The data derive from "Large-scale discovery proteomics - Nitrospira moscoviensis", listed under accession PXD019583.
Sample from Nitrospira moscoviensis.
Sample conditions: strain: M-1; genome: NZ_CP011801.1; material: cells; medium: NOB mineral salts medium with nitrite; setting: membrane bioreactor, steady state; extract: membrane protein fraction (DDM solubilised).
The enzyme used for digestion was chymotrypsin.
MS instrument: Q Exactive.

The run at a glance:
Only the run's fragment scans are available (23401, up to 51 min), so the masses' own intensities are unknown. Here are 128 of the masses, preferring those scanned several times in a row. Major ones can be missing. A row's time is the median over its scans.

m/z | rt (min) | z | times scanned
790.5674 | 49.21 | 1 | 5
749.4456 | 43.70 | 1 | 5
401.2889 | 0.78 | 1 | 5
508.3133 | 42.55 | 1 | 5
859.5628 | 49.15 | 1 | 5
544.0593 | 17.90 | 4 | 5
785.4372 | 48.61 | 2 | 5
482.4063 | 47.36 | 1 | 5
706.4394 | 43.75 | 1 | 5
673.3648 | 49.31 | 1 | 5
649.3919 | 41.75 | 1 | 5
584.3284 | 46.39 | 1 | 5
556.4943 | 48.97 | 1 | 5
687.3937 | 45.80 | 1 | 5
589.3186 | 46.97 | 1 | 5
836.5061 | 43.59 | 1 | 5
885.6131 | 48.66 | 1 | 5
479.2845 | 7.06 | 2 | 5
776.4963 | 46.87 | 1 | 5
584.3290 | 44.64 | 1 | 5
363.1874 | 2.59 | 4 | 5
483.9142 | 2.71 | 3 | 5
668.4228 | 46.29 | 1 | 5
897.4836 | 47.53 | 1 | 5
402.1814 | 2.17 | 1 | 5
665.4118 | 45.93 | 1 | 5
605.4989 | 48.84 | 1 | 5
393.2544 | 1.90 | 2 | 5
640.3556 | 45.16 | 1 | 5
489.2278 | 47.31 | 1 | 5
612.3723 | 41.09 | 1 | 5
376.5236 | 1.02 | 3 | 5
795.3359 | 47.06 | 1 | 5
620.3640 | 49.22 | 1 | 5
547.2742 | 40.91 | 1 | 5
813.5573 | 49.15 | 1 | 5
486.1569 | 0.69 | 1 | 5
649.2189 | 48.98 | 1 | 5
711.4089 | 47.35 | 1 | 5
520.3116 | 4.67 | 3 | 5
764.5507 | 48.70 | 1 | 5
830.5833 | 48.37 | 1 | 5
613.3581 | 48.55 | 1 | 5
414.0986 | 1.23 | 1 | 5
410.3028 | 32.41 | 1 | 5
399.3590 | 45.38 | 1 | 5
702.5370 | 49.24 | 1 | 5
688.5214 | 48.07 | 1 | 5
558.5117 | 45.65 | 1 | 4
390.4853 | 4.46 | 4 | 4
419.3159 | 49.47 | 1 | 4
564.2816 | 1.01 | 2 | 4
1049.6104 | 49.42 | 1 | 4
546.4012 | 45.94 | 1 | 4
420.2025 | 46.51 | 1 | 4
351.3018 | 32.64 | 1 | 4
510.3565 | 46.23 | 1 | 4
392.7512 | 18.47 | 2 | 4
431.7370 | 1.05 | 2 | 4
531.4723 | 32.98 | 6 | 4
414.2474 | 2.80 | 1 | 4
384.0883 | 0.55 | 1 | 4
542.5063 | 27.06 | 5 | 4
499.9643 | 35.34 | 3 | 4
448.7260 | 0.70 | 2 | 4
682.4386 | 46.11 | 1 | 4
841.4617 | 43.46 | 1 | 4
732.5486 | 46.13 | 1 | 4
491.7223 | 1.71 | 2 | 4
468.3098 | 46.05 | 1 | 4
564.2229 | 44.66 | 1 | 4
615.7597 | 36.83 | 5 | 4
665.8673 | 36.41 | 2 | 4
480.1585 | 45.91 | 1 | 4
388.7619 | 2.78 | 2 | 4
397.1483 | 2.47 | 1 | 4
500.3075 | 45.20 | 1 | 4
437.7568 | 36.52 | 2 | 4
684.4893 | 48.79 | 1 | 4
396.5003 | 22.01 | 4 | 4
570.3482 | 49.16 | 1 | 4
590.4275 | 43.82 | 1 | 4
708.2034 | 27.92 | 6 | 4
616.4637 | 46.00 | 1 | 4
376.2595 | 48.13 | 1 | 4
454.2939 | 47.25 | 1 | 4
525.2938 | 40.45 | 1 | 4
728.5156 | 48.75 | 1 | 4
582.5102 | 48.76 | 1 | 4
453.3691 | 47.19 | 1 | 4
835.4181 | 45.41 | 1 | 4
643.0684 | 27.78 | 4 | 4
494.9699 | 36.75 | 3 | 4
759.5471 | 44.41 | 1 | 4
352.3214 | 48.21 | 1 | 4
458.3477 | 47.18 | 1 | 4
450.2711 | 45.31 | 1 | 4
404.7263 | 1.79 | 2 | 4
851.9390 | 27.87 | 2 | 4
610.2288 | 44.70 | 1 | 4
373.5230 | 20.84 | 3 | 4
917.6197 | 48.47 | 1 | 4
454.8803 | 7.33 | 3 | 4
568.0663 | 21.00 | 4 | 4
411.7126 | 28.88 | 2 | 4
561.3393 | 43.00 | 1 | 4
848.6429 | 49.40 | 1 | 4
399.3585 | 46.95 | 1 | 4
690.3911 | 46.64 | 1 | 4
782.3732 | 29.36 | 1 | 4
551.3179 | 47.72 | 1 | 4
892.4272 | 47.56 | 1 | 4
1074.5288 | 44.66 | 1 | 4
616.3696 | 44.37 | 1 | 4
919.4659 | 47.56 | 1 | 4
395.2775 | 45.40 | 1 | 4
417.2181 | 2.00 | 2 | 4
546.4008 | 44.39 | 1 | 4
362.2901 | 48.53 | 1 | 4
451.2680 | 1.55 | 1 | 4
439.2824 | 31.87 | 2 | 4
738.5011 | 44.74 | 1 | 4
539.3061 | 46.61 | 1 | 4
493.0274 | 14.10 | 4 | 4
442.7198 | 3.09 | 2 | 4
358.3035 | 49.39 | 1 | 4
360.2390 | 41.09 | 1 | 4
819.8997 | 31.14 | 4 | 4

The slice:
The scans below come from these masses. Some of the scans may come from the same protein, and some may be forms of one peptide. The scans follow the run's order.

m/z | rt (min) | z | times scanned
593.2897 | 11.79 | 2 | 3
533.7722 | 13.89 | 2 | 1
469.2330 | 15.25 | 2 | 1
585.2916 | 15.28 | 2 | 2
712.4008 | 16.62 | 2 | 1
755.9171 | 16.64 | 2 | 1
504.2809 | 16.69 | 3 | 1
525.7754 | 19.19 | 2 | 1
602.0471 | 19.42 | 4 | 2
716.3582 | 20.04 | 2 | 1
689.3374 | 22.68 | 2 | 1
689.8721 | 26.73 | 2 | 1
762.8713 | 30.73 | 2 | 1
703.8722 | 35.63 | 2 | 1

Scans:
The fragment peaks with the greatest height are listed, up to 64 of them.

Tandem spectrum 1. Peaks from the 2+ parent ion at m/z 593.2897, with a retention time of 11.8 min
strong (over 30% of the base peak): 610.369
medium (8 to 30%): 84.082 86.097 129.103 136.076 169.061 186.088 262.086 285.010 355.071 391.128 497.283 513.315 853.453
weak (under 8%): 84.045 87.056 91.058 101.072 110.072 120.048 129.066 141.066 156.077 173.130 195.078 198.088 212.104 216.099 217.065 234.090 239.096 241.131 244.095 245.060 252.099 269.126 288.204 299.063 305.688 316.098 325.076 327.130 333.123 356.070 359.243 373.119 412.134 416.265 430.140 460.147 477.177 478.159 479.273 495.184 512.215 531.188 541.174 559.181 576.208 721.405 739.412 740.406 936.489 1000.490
Call: GQM[+15.9949]NEPPGARL (confident)
What each peak is:
ion	m/z
y2	288.20
y3	359.24
y4	416.27
y5	513.32
y6	610.37
y6(2+)	305.69
y7	739.41
y8	853.45
y9	1000.49
b2	186.09
b3	333.12
b5	576.21
y7-18	721.41
y9-64	936.49
b2-17	169.06
b3-64	269.13
b3-17	316.10
b4-17	430.14
b5-64	512.22
b5-17	559.18
int. GA	129.07
int. NE-28	216.10
int. M[+15.9949]N-28	234.09
int. NE	244.10
int. M[+15.9949]N	262.09
int. M[+15.9949]NE-18	373.12
int. M[+15.9949]NE	391.13
int. PPGAR	479.27
immonium E-18	84.05
immonium L/I	86.10
immonium N	87.06
immonium Q	101.07

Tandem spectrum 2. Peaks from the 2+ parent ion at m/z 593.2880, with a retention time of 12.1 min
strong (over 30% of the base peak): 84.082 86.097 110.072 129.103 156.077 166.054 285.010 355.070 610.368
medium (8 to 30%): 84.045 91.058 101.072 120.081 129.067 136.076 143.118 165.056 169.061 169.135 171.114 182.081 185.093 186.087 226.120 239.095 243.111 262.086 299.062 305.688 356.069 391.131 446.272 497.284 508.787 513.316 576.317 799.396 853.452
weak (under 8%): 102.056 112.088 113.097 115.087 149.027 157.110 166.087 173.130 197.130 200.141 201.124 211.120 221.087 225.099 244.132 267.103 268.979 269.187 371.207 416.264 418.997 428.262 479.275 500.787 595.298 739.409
The same precursor as scan 1 and at about the same time. Recurring here: scan 1's b2, y4, y5, y6, y6(2+), y7 and y8.
Call: GQM[+15.9949]NEPPGARL (confident)
What each peak is:
ion	m/z
y4	416.26
y5	513.32
y6	610.37
y6(2+)	305.69
y7	739.41
y8	853.45
b2	186.09
b2-17	169.06
int. PGA	226.12
int. M[+15.9949]NE	391.13
int. PPGAR	479.28
immonium E-18	84.05
immonium L/I	86.10
immonium Q	101.07
immonium E	102.06
immonium R-17	112.09

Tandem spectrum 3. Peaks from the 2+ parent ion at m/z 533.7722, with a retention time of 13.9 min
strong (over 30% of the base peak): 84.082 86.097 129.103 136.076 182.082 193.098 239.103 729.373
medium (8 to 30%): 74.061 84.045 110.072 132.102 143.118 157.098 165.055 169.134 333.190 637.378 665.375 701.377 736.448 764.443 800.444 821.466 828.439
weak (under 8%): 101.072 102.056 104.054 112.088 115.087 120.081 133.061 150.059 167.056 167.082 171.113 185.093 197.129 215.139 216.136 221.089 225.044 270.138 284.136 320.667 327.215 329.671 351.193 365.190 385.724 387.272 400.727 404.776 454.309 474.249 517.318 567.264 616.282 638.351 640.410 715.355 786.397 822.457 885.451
Call: LGRM[+15.9949]PSAVGY (confident)
What each peak is:
ion	m/z
y1	182.08
y2	239.10
b2	171.11
b3	327.22
b4	474.25
b6(2+)	329.67
b7	729.37
b7(2+)	365.19
b8	828.44
b6-18(2+)	320.67
b7-64	665.38
b8-64	764.44
b9-64	821.47
a2	143.12
a7	701.38
a8	800.44
int. VG-28	129.10
int. VG	157.10
int. PS-18	167.08
int. PS	185.09
immonium L/I	86.10
immonium M	104.05
immonium R-17	112.09
immonium Y	136.08

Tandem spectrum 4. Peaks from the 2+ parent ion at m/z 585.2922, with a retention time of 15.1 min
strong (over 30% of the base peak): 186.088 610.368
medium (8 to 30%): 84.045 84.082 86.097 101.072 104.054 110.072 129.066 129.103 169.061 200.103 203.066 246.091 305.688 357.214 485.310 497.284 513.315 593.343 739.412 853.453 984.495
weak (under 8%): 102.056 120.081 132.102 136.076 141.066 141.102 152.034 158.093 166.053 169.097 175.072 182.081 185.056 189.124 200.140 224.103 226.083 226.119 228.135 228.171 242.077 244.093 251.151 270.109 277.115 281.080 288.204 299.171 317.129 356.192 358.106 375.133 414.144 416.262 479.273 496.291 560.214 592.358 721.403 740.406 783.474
Against scan 2, the neutral mass is about 15.99 Da lighter. The peaks in common include that scan's b2, y4, y5, y6, y6(2+), y7 and y8.
Call: GQMNEPPGARL (confident)
What each peak is:
ion	m/z
y1	132.10
y2	288.20
y4	416.26
y5	513.32
y6	610.37
y6(2+)	305.69
y7	739.41
y8	853.45
y9	984.50
b2	186.09
b3	317.13
b5	560.21
y5-17	496.29
y6-17	593.34
y7-18	721.40
b2-17	169.06
b4-17	414.14
a2	158.09
int. GA	129.07
int. NE-18	226.08
int. PGA	226.12
int. NE	244.09
int. MN	246.09
int. MNE	375.13
int. PPGAR	479.27
immonium E-18	84.05
immonium L/I	86.10
immonium Q	101.07
immonium E	102.06
immonium M	104.05

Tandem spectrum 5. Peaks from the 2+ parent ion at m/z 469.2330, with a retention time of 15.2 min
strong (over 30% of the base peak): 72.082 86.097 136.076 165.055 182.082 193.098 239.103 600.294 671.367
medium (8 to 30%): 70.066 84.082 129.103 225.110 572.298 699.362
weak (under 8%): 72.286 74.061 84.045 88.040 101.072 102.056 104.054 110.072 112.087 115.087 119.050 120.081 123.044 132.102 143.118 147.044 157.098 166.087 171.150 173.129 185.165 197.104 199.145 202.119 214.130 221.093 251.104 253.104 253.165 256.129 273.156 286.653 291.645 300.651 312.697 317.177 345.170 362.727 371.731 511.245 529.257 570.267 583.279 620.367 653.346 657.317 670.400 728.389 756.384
Against scan 3, this peptide measures about 129.08 Da lighter. Recurring here: scan 3's y1 and y2. Shifted by that mass, divided by the ion's charge: that scan's b4 to 345.17 (b3 here), b7 to 600.29 (b6 here), b7(2+) to 300.65 (b6(2+) here), b8 to 699.36 (b7 here).
Call: GRMPSAVGY (probable)
What each peak is:
ion	m/z
y1	182.08
y2	239.10
b2	214.13
b3	345.17
b5	529.26
b6	600.29
b6(2+)	300.65
b7	699.36
b8	756.38
y2-18	221.09
b2-17	197.10
b5-18	511.25
b5-18(2+)	256.13
b6-18(2+)	291.65
a3	317.18
a6	572.30
a7	671.37
a8	728.39
int. VG-28	129.10
int. VG	157.10
immonium P	70.07
immonium V	72.08
immonium M	104.05
immonium R-17	112.09
immonium Y	136.08

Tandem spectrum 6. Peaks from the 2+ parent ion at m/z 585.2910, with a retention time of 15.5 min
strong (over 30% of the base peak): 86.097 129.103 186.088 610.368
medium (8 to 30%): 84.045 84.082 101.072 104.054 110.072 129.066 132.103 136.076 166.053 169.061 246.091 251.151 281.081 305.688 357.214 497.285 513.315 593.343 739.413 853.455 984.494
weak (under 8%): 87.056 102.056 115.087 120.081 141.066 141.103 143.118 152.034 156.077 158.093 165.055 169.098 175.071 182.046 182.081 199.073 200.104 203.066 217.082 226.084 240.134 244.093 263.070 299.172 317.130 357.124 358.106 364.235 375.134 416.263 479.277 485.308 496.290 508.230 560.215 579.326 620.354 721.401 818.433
Same precursor as scan 4 and at about the same time. Recurring here: that scan's y1, y4, y5, y6, y6(2+), y7, y8 and y9.
Call: GQMNEPPGARL (confident)
What each peak is:
ion	m/z
y1	132.10
y4	416.26
y5	513.32
y6	610.37
y6(2+)	305.69
y7	739.41
y8	853.46
y9	984.49
b2	186.09
b3	317.13
b5	560.22
y5-17	496.29
y6-17	593.34
y7-18	721.40
b2-17	169.06
a2	158.09
int. GA	129.07
int. NE-18	226.08
int. NE	244.09
int. MN	246.09
int. MNE-18	357.12
int. MNE	375.13
int. PPGAR	479.28
immonium E-18	84.05
immonium L/I	86.10
immonium N	87.06
immonium Q	101.07
immonium E	102.06
immonium M	104.05

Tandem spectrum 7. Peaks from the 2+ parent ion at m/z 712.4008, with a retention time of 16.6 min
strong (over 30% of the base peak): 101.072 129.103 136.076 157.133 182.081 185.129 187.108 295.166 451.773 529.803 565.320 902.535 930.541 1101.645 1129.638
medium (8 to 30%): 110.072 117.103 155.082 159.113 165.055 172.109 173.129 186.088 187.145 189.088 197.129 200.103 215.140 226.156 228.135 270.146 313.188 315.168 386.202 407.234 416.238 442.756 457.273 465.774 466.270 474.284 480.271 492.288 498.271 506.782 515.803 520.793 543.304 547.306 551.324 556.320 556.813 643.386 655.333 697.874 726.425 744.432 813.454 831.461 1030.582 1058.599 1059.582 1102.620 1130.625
Call: TKRGSITSVQAIY (confident)
What each peak is:
ion	m/z
y1	182.08
y2	295.17
b6	643.39
b7	744.43
b8	831.46
b8(2+)	416.24
b9	930.54
b9(2+)	465.77
b10	1058.60
b10(2+)	529.80
b11	1129.64
b11(2+)	565.32
b6-18(2+)	313.19
b7-18	726.43
b8-18	813.45
b8-18(2+)	407.23
b10-18(2+)	520.79
b11-18(2+)	556.32
b11-17(2+)	556.81
a11	1101.65
int. SVQ	315.17
int. SVQA	386.20
immonium Q	101.07
immonium Y	136.08

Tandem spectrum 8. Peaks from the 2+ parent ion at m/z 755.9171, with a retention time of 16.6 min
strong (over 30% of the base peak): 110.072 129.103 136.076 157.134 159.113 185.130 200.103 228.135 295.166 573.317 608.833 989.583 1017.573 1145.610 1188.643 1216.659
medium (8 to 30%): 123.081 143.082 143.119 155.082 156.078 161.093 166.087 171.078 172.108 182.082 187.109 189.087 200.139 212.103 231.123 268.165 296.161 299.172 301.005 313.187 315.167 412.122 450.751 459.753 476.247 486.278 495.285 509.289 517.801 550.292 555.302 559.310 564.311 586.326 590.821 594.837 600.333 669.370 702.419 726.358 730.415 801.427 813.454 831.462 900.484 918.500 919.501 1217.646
Against scan 7, this peptide measures about 87.03 Da heavier. Shared peaks include scan 7's y1 and y2. Shifted by that mass, divided by the ion's charge: scan 7's b6 to 730.42 (b7 here), b7 to 831.46 (b8 here), b8 to 918.50 (b9 here), b8(2+) to 459.75 (b9(2+) here), b9 to 1017.57 (b10 here).
Call: STKRGSITSVQAIY (confident)
What each peak is:
ion	m/z
y1	182.08
y2	295.17
b2	189.09
b7	730.42
b8	831.46
b9	918.50
b9(2+)	459.75
b10	1017.57
b10(2+)	509.29
b11	1145.61
b11(2+)	573.32
b12	1216.66
b12(2+)	608.83
y4-18	476.25
b2-18	171.08
b3-18	299.17
b8-18	813.45
b9-18	900.48
b9-18(2+)	450.75
b11-18(2+)	564.31
b12-17(2+)	600.33
a2	161.09
int. QAI	313.19
int. SVQ	315.17
immonium Y	136.08

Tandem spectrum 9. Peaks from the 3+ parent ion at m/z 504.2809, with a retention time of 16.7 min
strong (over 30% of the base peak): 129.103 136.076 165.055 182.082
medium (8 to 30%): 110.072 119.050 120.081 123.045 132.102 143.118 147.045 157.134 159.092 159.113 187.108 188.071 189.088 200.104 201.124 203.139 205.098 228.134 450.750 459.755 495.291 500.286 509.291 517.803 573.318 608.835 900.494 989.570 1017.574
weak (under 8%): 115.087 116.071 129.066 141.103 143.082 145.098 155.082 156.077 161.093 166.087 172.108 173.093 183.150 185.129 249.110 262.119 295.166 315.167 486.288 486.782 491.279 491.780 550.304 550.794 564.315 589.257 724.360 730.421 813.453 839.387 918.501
The same neutral mass as scan 8, in a different charge state and at about the same time. Recurring here: scan 8's b9, b9(2+), b10, b10(2+), b11(2+), b12(2+), y1 and y2.
Call: STKRGSITSVQAIY (confident)
What each peak is:
ion	m/z
y1	182.08
y2	295.17
b2	189.09
b3(2+)	159.09
b7	730.42
b9	918.50
b9(2+)	459.76
b10	1017.57
b10(2+)	509.29
b11(2+)	573.32
b12(2+)	608.84
b8-18	813.45
b9-18	900.49
b9-18(2+)	450.75
b10-18(2+)	500.29
b11-18(2+)	564.32
a2	161.09
a10	989.57
int. SVQ	315.17
immonium Y	136.08

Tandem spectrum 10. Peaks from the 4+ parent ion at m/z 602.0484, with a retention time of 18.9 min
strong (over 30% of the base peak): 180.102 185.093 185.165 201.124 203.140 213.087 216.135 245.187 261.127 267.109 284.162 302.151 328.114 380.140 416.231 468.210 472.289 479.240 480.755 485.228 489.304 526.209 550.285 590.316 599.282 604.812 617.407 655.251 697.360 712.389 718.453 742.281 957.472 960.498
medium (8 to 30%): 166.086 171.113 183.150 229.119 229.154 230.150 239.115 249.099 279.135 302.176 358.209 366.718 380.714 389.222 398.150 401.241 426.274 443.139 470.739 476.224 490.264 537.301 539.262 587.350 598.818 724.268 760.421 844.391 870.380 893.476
Call: HEMQESKVIDPDDYTKSKAAL (confident)
What each peak is:
ion	m/z
y2	203.14
y5	489.30
y7	718.45
y11(2+)	604.81
b2	267.11
b3	398.15
b4	526.21
b5	655.25
b6	742.28
b7	870.38
b8(2+)	485.23
b10(2+)	599.28
y9-17(2+)	490.26
b2-18	249.10
b3-18	380.14
b6-18	724.27
b8-18(2+)	476.22
a2	239.12
int. DPD	328.11
int. SKAA	358.21
int. DPDD	443.14

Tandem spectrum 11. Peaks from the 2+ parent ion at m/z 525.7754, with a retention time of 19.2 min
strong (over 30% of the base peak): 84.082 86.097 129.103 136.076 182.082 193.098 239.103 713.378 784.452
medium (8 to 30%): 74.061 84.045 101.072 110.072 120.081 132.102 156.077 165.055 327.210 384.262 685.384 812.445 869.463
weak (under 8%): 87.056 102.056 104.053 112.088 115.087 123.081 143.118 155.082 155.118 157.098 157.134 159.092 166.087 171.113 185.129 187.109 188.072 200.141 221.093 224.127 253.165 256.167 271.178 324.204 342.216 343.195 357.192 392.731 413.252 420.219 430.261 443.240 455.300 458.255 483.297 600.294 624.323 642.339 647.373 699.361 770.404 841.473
Against scan 3, the neutral mass is about 15.99 Da lighter. Shared peaks include that scan's b2, b3, y1 and y2. Shifted by that mass, divided by the ion's charge: that scan's b4 to 458.26, b7 to 713.38, b7(2+) to 357.19, b8 to 812.45.
Call: LGRMPSAVGY (confident)
What each peak is:
ion	m/z
y1	182.08
y2	239.10
b2	171.11
b3	327.21
b4	458.26
b6	642.34
b7	713.38
b7(2+)	357.19
b8	812.45
b9	869.46
y2-18	221.09
b6-18	624.32
a2	143.12
a4	430.26
a7	685.38
a8	784.45
a9	841.47
int. VG-28	129.10
int. VG	157.10
immonium L/I	86.10
immonium M	104.05
immonium R-17	112.09
immonium Y	136.08

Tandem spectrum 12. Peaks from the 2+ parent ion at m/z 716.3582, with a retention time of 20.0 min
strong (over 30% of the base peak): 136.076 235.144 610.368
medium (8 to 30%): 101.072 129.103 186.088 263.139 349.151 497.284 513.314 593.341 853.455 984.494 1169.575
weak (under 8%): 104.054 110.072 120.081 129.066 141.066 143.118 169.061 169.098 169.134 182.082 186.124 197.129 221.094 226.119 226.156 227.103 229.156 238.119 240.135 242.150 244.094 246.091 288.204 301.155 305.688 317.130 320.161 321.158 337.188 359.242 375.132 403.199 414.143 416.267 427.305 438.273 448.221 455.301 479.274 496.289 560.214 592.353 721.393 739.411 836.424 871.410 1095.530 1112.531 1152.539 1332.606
Against scan 4, this peptide measures about 262.13 Da heavier. Recurring here: that scan's y2, y4, y5, y6, y6(2+), y7, y8 and y9. Moved by the same mass: that scan's b2 to 448.22 (b4 here).
Call: VYGQMNEPPGARL (confident)
What each peak is:
ion	m/z
y2	288.20
y3	359.24
y4	416.27
y5	513.31
y6	610.37
y6(2+)	305.69
y7	739.41
y8	853.46
y9	984.49
y11	1169.58
b2	263.14
b3	320.16
b4	448.22
y5-17	496.29
y6-17	593.34
y8-17	836.42
y10-17	1095.53
y11-17	1152.54
a2	235.14
int. GA	129.07
int. GQ	186.09
int. YG	221.09
int. PGA	226.12
int. EP	227.10
int. NE	244.09
int. MN	246.09
int. GQM	317.13
int. YGQ	349.15
int. MNE	375.13
int. PPGAR	479.27
immonium Q	101.07
immonium M	104.05
immonium Y	136.08

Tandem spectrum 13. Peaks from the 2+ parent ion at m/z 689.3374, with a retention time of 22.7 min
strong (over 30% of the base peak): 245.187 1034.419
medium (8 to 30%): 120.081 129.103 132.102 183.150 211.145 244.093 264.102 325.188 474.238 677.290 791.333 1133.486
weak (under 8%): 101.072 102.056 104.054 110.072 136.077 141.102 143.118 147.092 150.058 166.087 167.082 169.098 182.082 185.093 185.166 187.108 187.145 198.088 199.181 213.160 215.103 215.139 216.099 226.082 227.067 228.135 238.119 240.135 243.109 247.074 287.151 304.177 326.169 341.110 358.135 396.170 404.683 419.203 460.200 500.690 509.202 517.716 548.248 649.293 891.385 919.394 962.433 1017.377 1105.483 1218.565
Call: FRDEENQDVLL (confident)
What each peak is:
ion	m/z
y1	132.10
y2	245.19
b2	304.18
b3	419.20
b4	548.25
b5	677.29
b6	791.33
b6(2+)	396.17
b7	919.39
b7(2+)	460.20
b8	1034.42
b8(2+)	517.72
b9	1133.49
b2-17	287.15
b8-17(2+)	509.20
a5	649.29
int. VL-28	185.17
int. DV-28	187.11
int. VL	213.16
int. DV	215.10
int. EN-28	216.10
int. EN-18	226.08
int. NQ	243.11
int. EN	244.09
int. NQD	358.14
immonium Q	101.07
immonium E	102.06
immonium F	120.08

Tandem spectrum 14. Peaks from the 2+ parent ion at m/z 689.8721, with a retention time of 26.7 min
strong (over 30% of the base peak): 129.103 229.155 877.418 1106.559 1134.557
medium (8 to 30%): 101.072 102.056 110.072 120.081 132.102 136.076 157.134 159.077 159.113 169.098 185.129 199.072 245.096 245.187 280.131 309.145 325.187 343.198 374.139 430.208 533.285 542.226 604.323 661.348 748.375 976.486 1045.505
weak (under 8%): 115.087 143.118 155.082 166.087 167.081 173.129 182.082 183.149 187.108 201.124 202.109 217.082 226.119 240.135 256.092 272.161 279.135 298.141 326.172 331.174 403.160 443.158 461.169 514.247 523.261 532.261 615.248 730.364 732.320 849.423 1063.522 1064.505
Call: RFTQAGSEVSALL (confident)
What each peak is:
ion	m/z
y1	132.10
y2	245.19
b4	533.29
b5	604.32
b6	661.35
b6(2+)	331.17
b7	748.38
b8	877.42
b9	976.49
b10	1063.52
b10(2+)	532.26
b11	1134.56
b7-18	730.36
b8-18(2+)	430.21
b10-18	1045.51
b10-18(2+)	523.26
a8	849.42
a11	1106.56
int. SAL	272.16
immonium Q	101.07
immonium E	102.06
immonium F	120.08

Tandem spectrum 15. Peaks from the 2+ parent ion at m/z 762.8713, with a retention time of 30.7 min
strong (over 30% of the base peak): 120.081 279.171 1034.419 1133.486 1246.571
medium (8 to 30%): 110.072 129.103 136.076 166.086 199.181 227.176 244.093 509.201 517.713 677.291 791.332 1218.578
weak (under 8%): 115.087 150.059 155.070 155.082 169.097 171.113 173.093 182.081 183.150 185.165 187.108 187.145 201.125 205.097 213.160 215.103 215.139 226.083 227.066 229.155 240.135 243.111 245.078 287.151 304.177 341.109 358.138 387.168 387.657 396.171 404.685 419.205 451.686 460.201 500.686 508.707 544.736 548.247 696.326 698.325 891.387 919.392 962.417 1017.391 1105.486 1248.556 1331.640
Against scan 13, this peptide measures about 147.07 Da heavier. Recurring here: that scan's b5, b6, b6(2+), b7, b7(2+), b8, b8(2+) and b9. Moved by the same mass: scan 13's y1 to 279.17 (y2 here).
Call: FRDEENQDVLLF (confident)
What each peak is:
ion	m/z
y1	166.09
y2	279.17
b2	304.18
b3	419.21
b4	548.25
b5	677.29
b6	791.33
b6(2+)	396.17
b7	919.39
b7(2+)	460.20
b8	1034.42
b8(2+)	517.71
b9	1133.49
b10	1246.57
b2-17	287.15
b6-18(2+)	387.17
b6-17(2+)	387.66
b7-17(2+)	451.69
b8-17	1017.39
b8-18(2+)	508.71
b8-17(2+)	509.20
a9	1105.49
a10	1218.58
int. VL-28	185.17
int. DV-28	187.11
int. LL-28	199.18
int. VL	213.16
int. DV	215.10
int. EN-18	226.08
int. DE-18	227.07
int. LL	227.18
int. NQ	243.11
int. EN	244.09
int. DE	245.08
int. NQD	358.14
immonium F	120.08

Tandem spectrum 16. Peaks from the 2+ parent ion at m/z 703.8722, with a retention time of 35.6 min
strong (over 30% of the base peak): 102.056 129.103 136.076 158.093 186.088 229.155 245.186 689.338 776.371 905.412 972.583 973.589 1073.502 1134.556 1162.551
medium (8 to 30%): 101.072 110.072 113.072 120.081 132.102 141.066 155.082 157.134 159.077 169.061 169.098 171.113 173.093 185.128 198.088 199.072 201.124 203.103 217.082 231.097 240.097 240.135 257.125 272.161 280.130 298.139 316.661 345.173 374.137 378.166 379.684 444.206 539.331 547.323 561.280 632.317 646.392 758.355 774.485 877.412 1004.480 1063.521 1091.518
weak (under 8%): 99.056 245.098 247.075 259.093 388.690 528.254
Compared with scan 14, this peptide measures about 28.00 Da heavier. Shared peaks include scan 14's y1 and y2. Moved by the same mass, divided by the ion's charge: scan 14's b4 to 561.28, b5 to 632.32, b6 to 689.34, b6(2+) to 345.17, b7 to 776.37.
Call: [+27.9949]-RFTQAGSEVSALL (likely); else RFT[+27.9949]QAGSEVSALL (unlikely)
Same sequence; the site is what is uncertain.
What each peak is, assuming the first:
ion	m/z
y1	132.10
y2	245.19
b4	561.28
b5	632.32
b6	689.34
b6(2+)	345.17
b7	776.37
b7(2+)	388.69
b8	905.41
b9	1004.48
b10	1091.52
b11	1162.55
b7-18	758.36
b7-18(2+)	379.68
b8-18(2+)	444.21
b10-18	1073.50
a10	1063.52
a11	1134.56
int. QAG	257.13
int. SAL	272.16
immonium Q	101.07
immonium E	102.06
immonium F	120.08

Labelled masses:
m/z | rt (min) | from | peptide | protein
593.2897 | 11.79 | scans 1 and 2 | GQM[+15.9949]NEPPGARL | atpD
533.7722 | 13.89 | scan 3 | LGRM[+15.9949]PSAVGY | atpD
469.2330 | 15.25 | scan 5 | GRMPSAVGY | atpD
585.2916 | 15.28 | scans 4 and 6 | GQMNEPPGARL | atpD
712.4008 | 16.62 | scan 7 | TKRGSITSVQAIY | atpD
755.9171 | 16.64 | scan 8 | STKRGSITSVQAIY | atpD
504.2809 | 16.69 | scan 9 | STKRGSITSVQAIY | atpD
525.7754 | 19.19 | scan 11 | LGRMPSAVGY | atpD
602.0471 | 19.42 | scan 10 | HEMQESKVIDPDDYTKSKAAL | atpD
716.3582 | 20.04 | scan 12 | VYGQMNEPPGARL | atpD
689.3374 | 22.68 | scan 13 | FRDEENQDVLL | atpD
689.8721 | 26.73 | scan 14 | RFTQAGSEVSALL | atpD
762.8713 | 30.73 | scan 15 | FRDEENQDVLLF | atpD
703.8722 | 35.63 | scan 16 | [+27.9949]-RFTQAGSEVSALL (uncertain) | atpD, if the peptide is right

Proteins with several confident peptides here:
- Scans 1, 2, 3, 4, 5, 6, 7, 8, 9, 10, 11, 12, 13, 14 and 15: 10 peptides of ATP synthase subunit beta (atpD, A0A0K2G7Z8). These scans cover residues 200-233, 246-257, 263-284 and 301-314 of its 480 residues. Scan 16 may belong here too.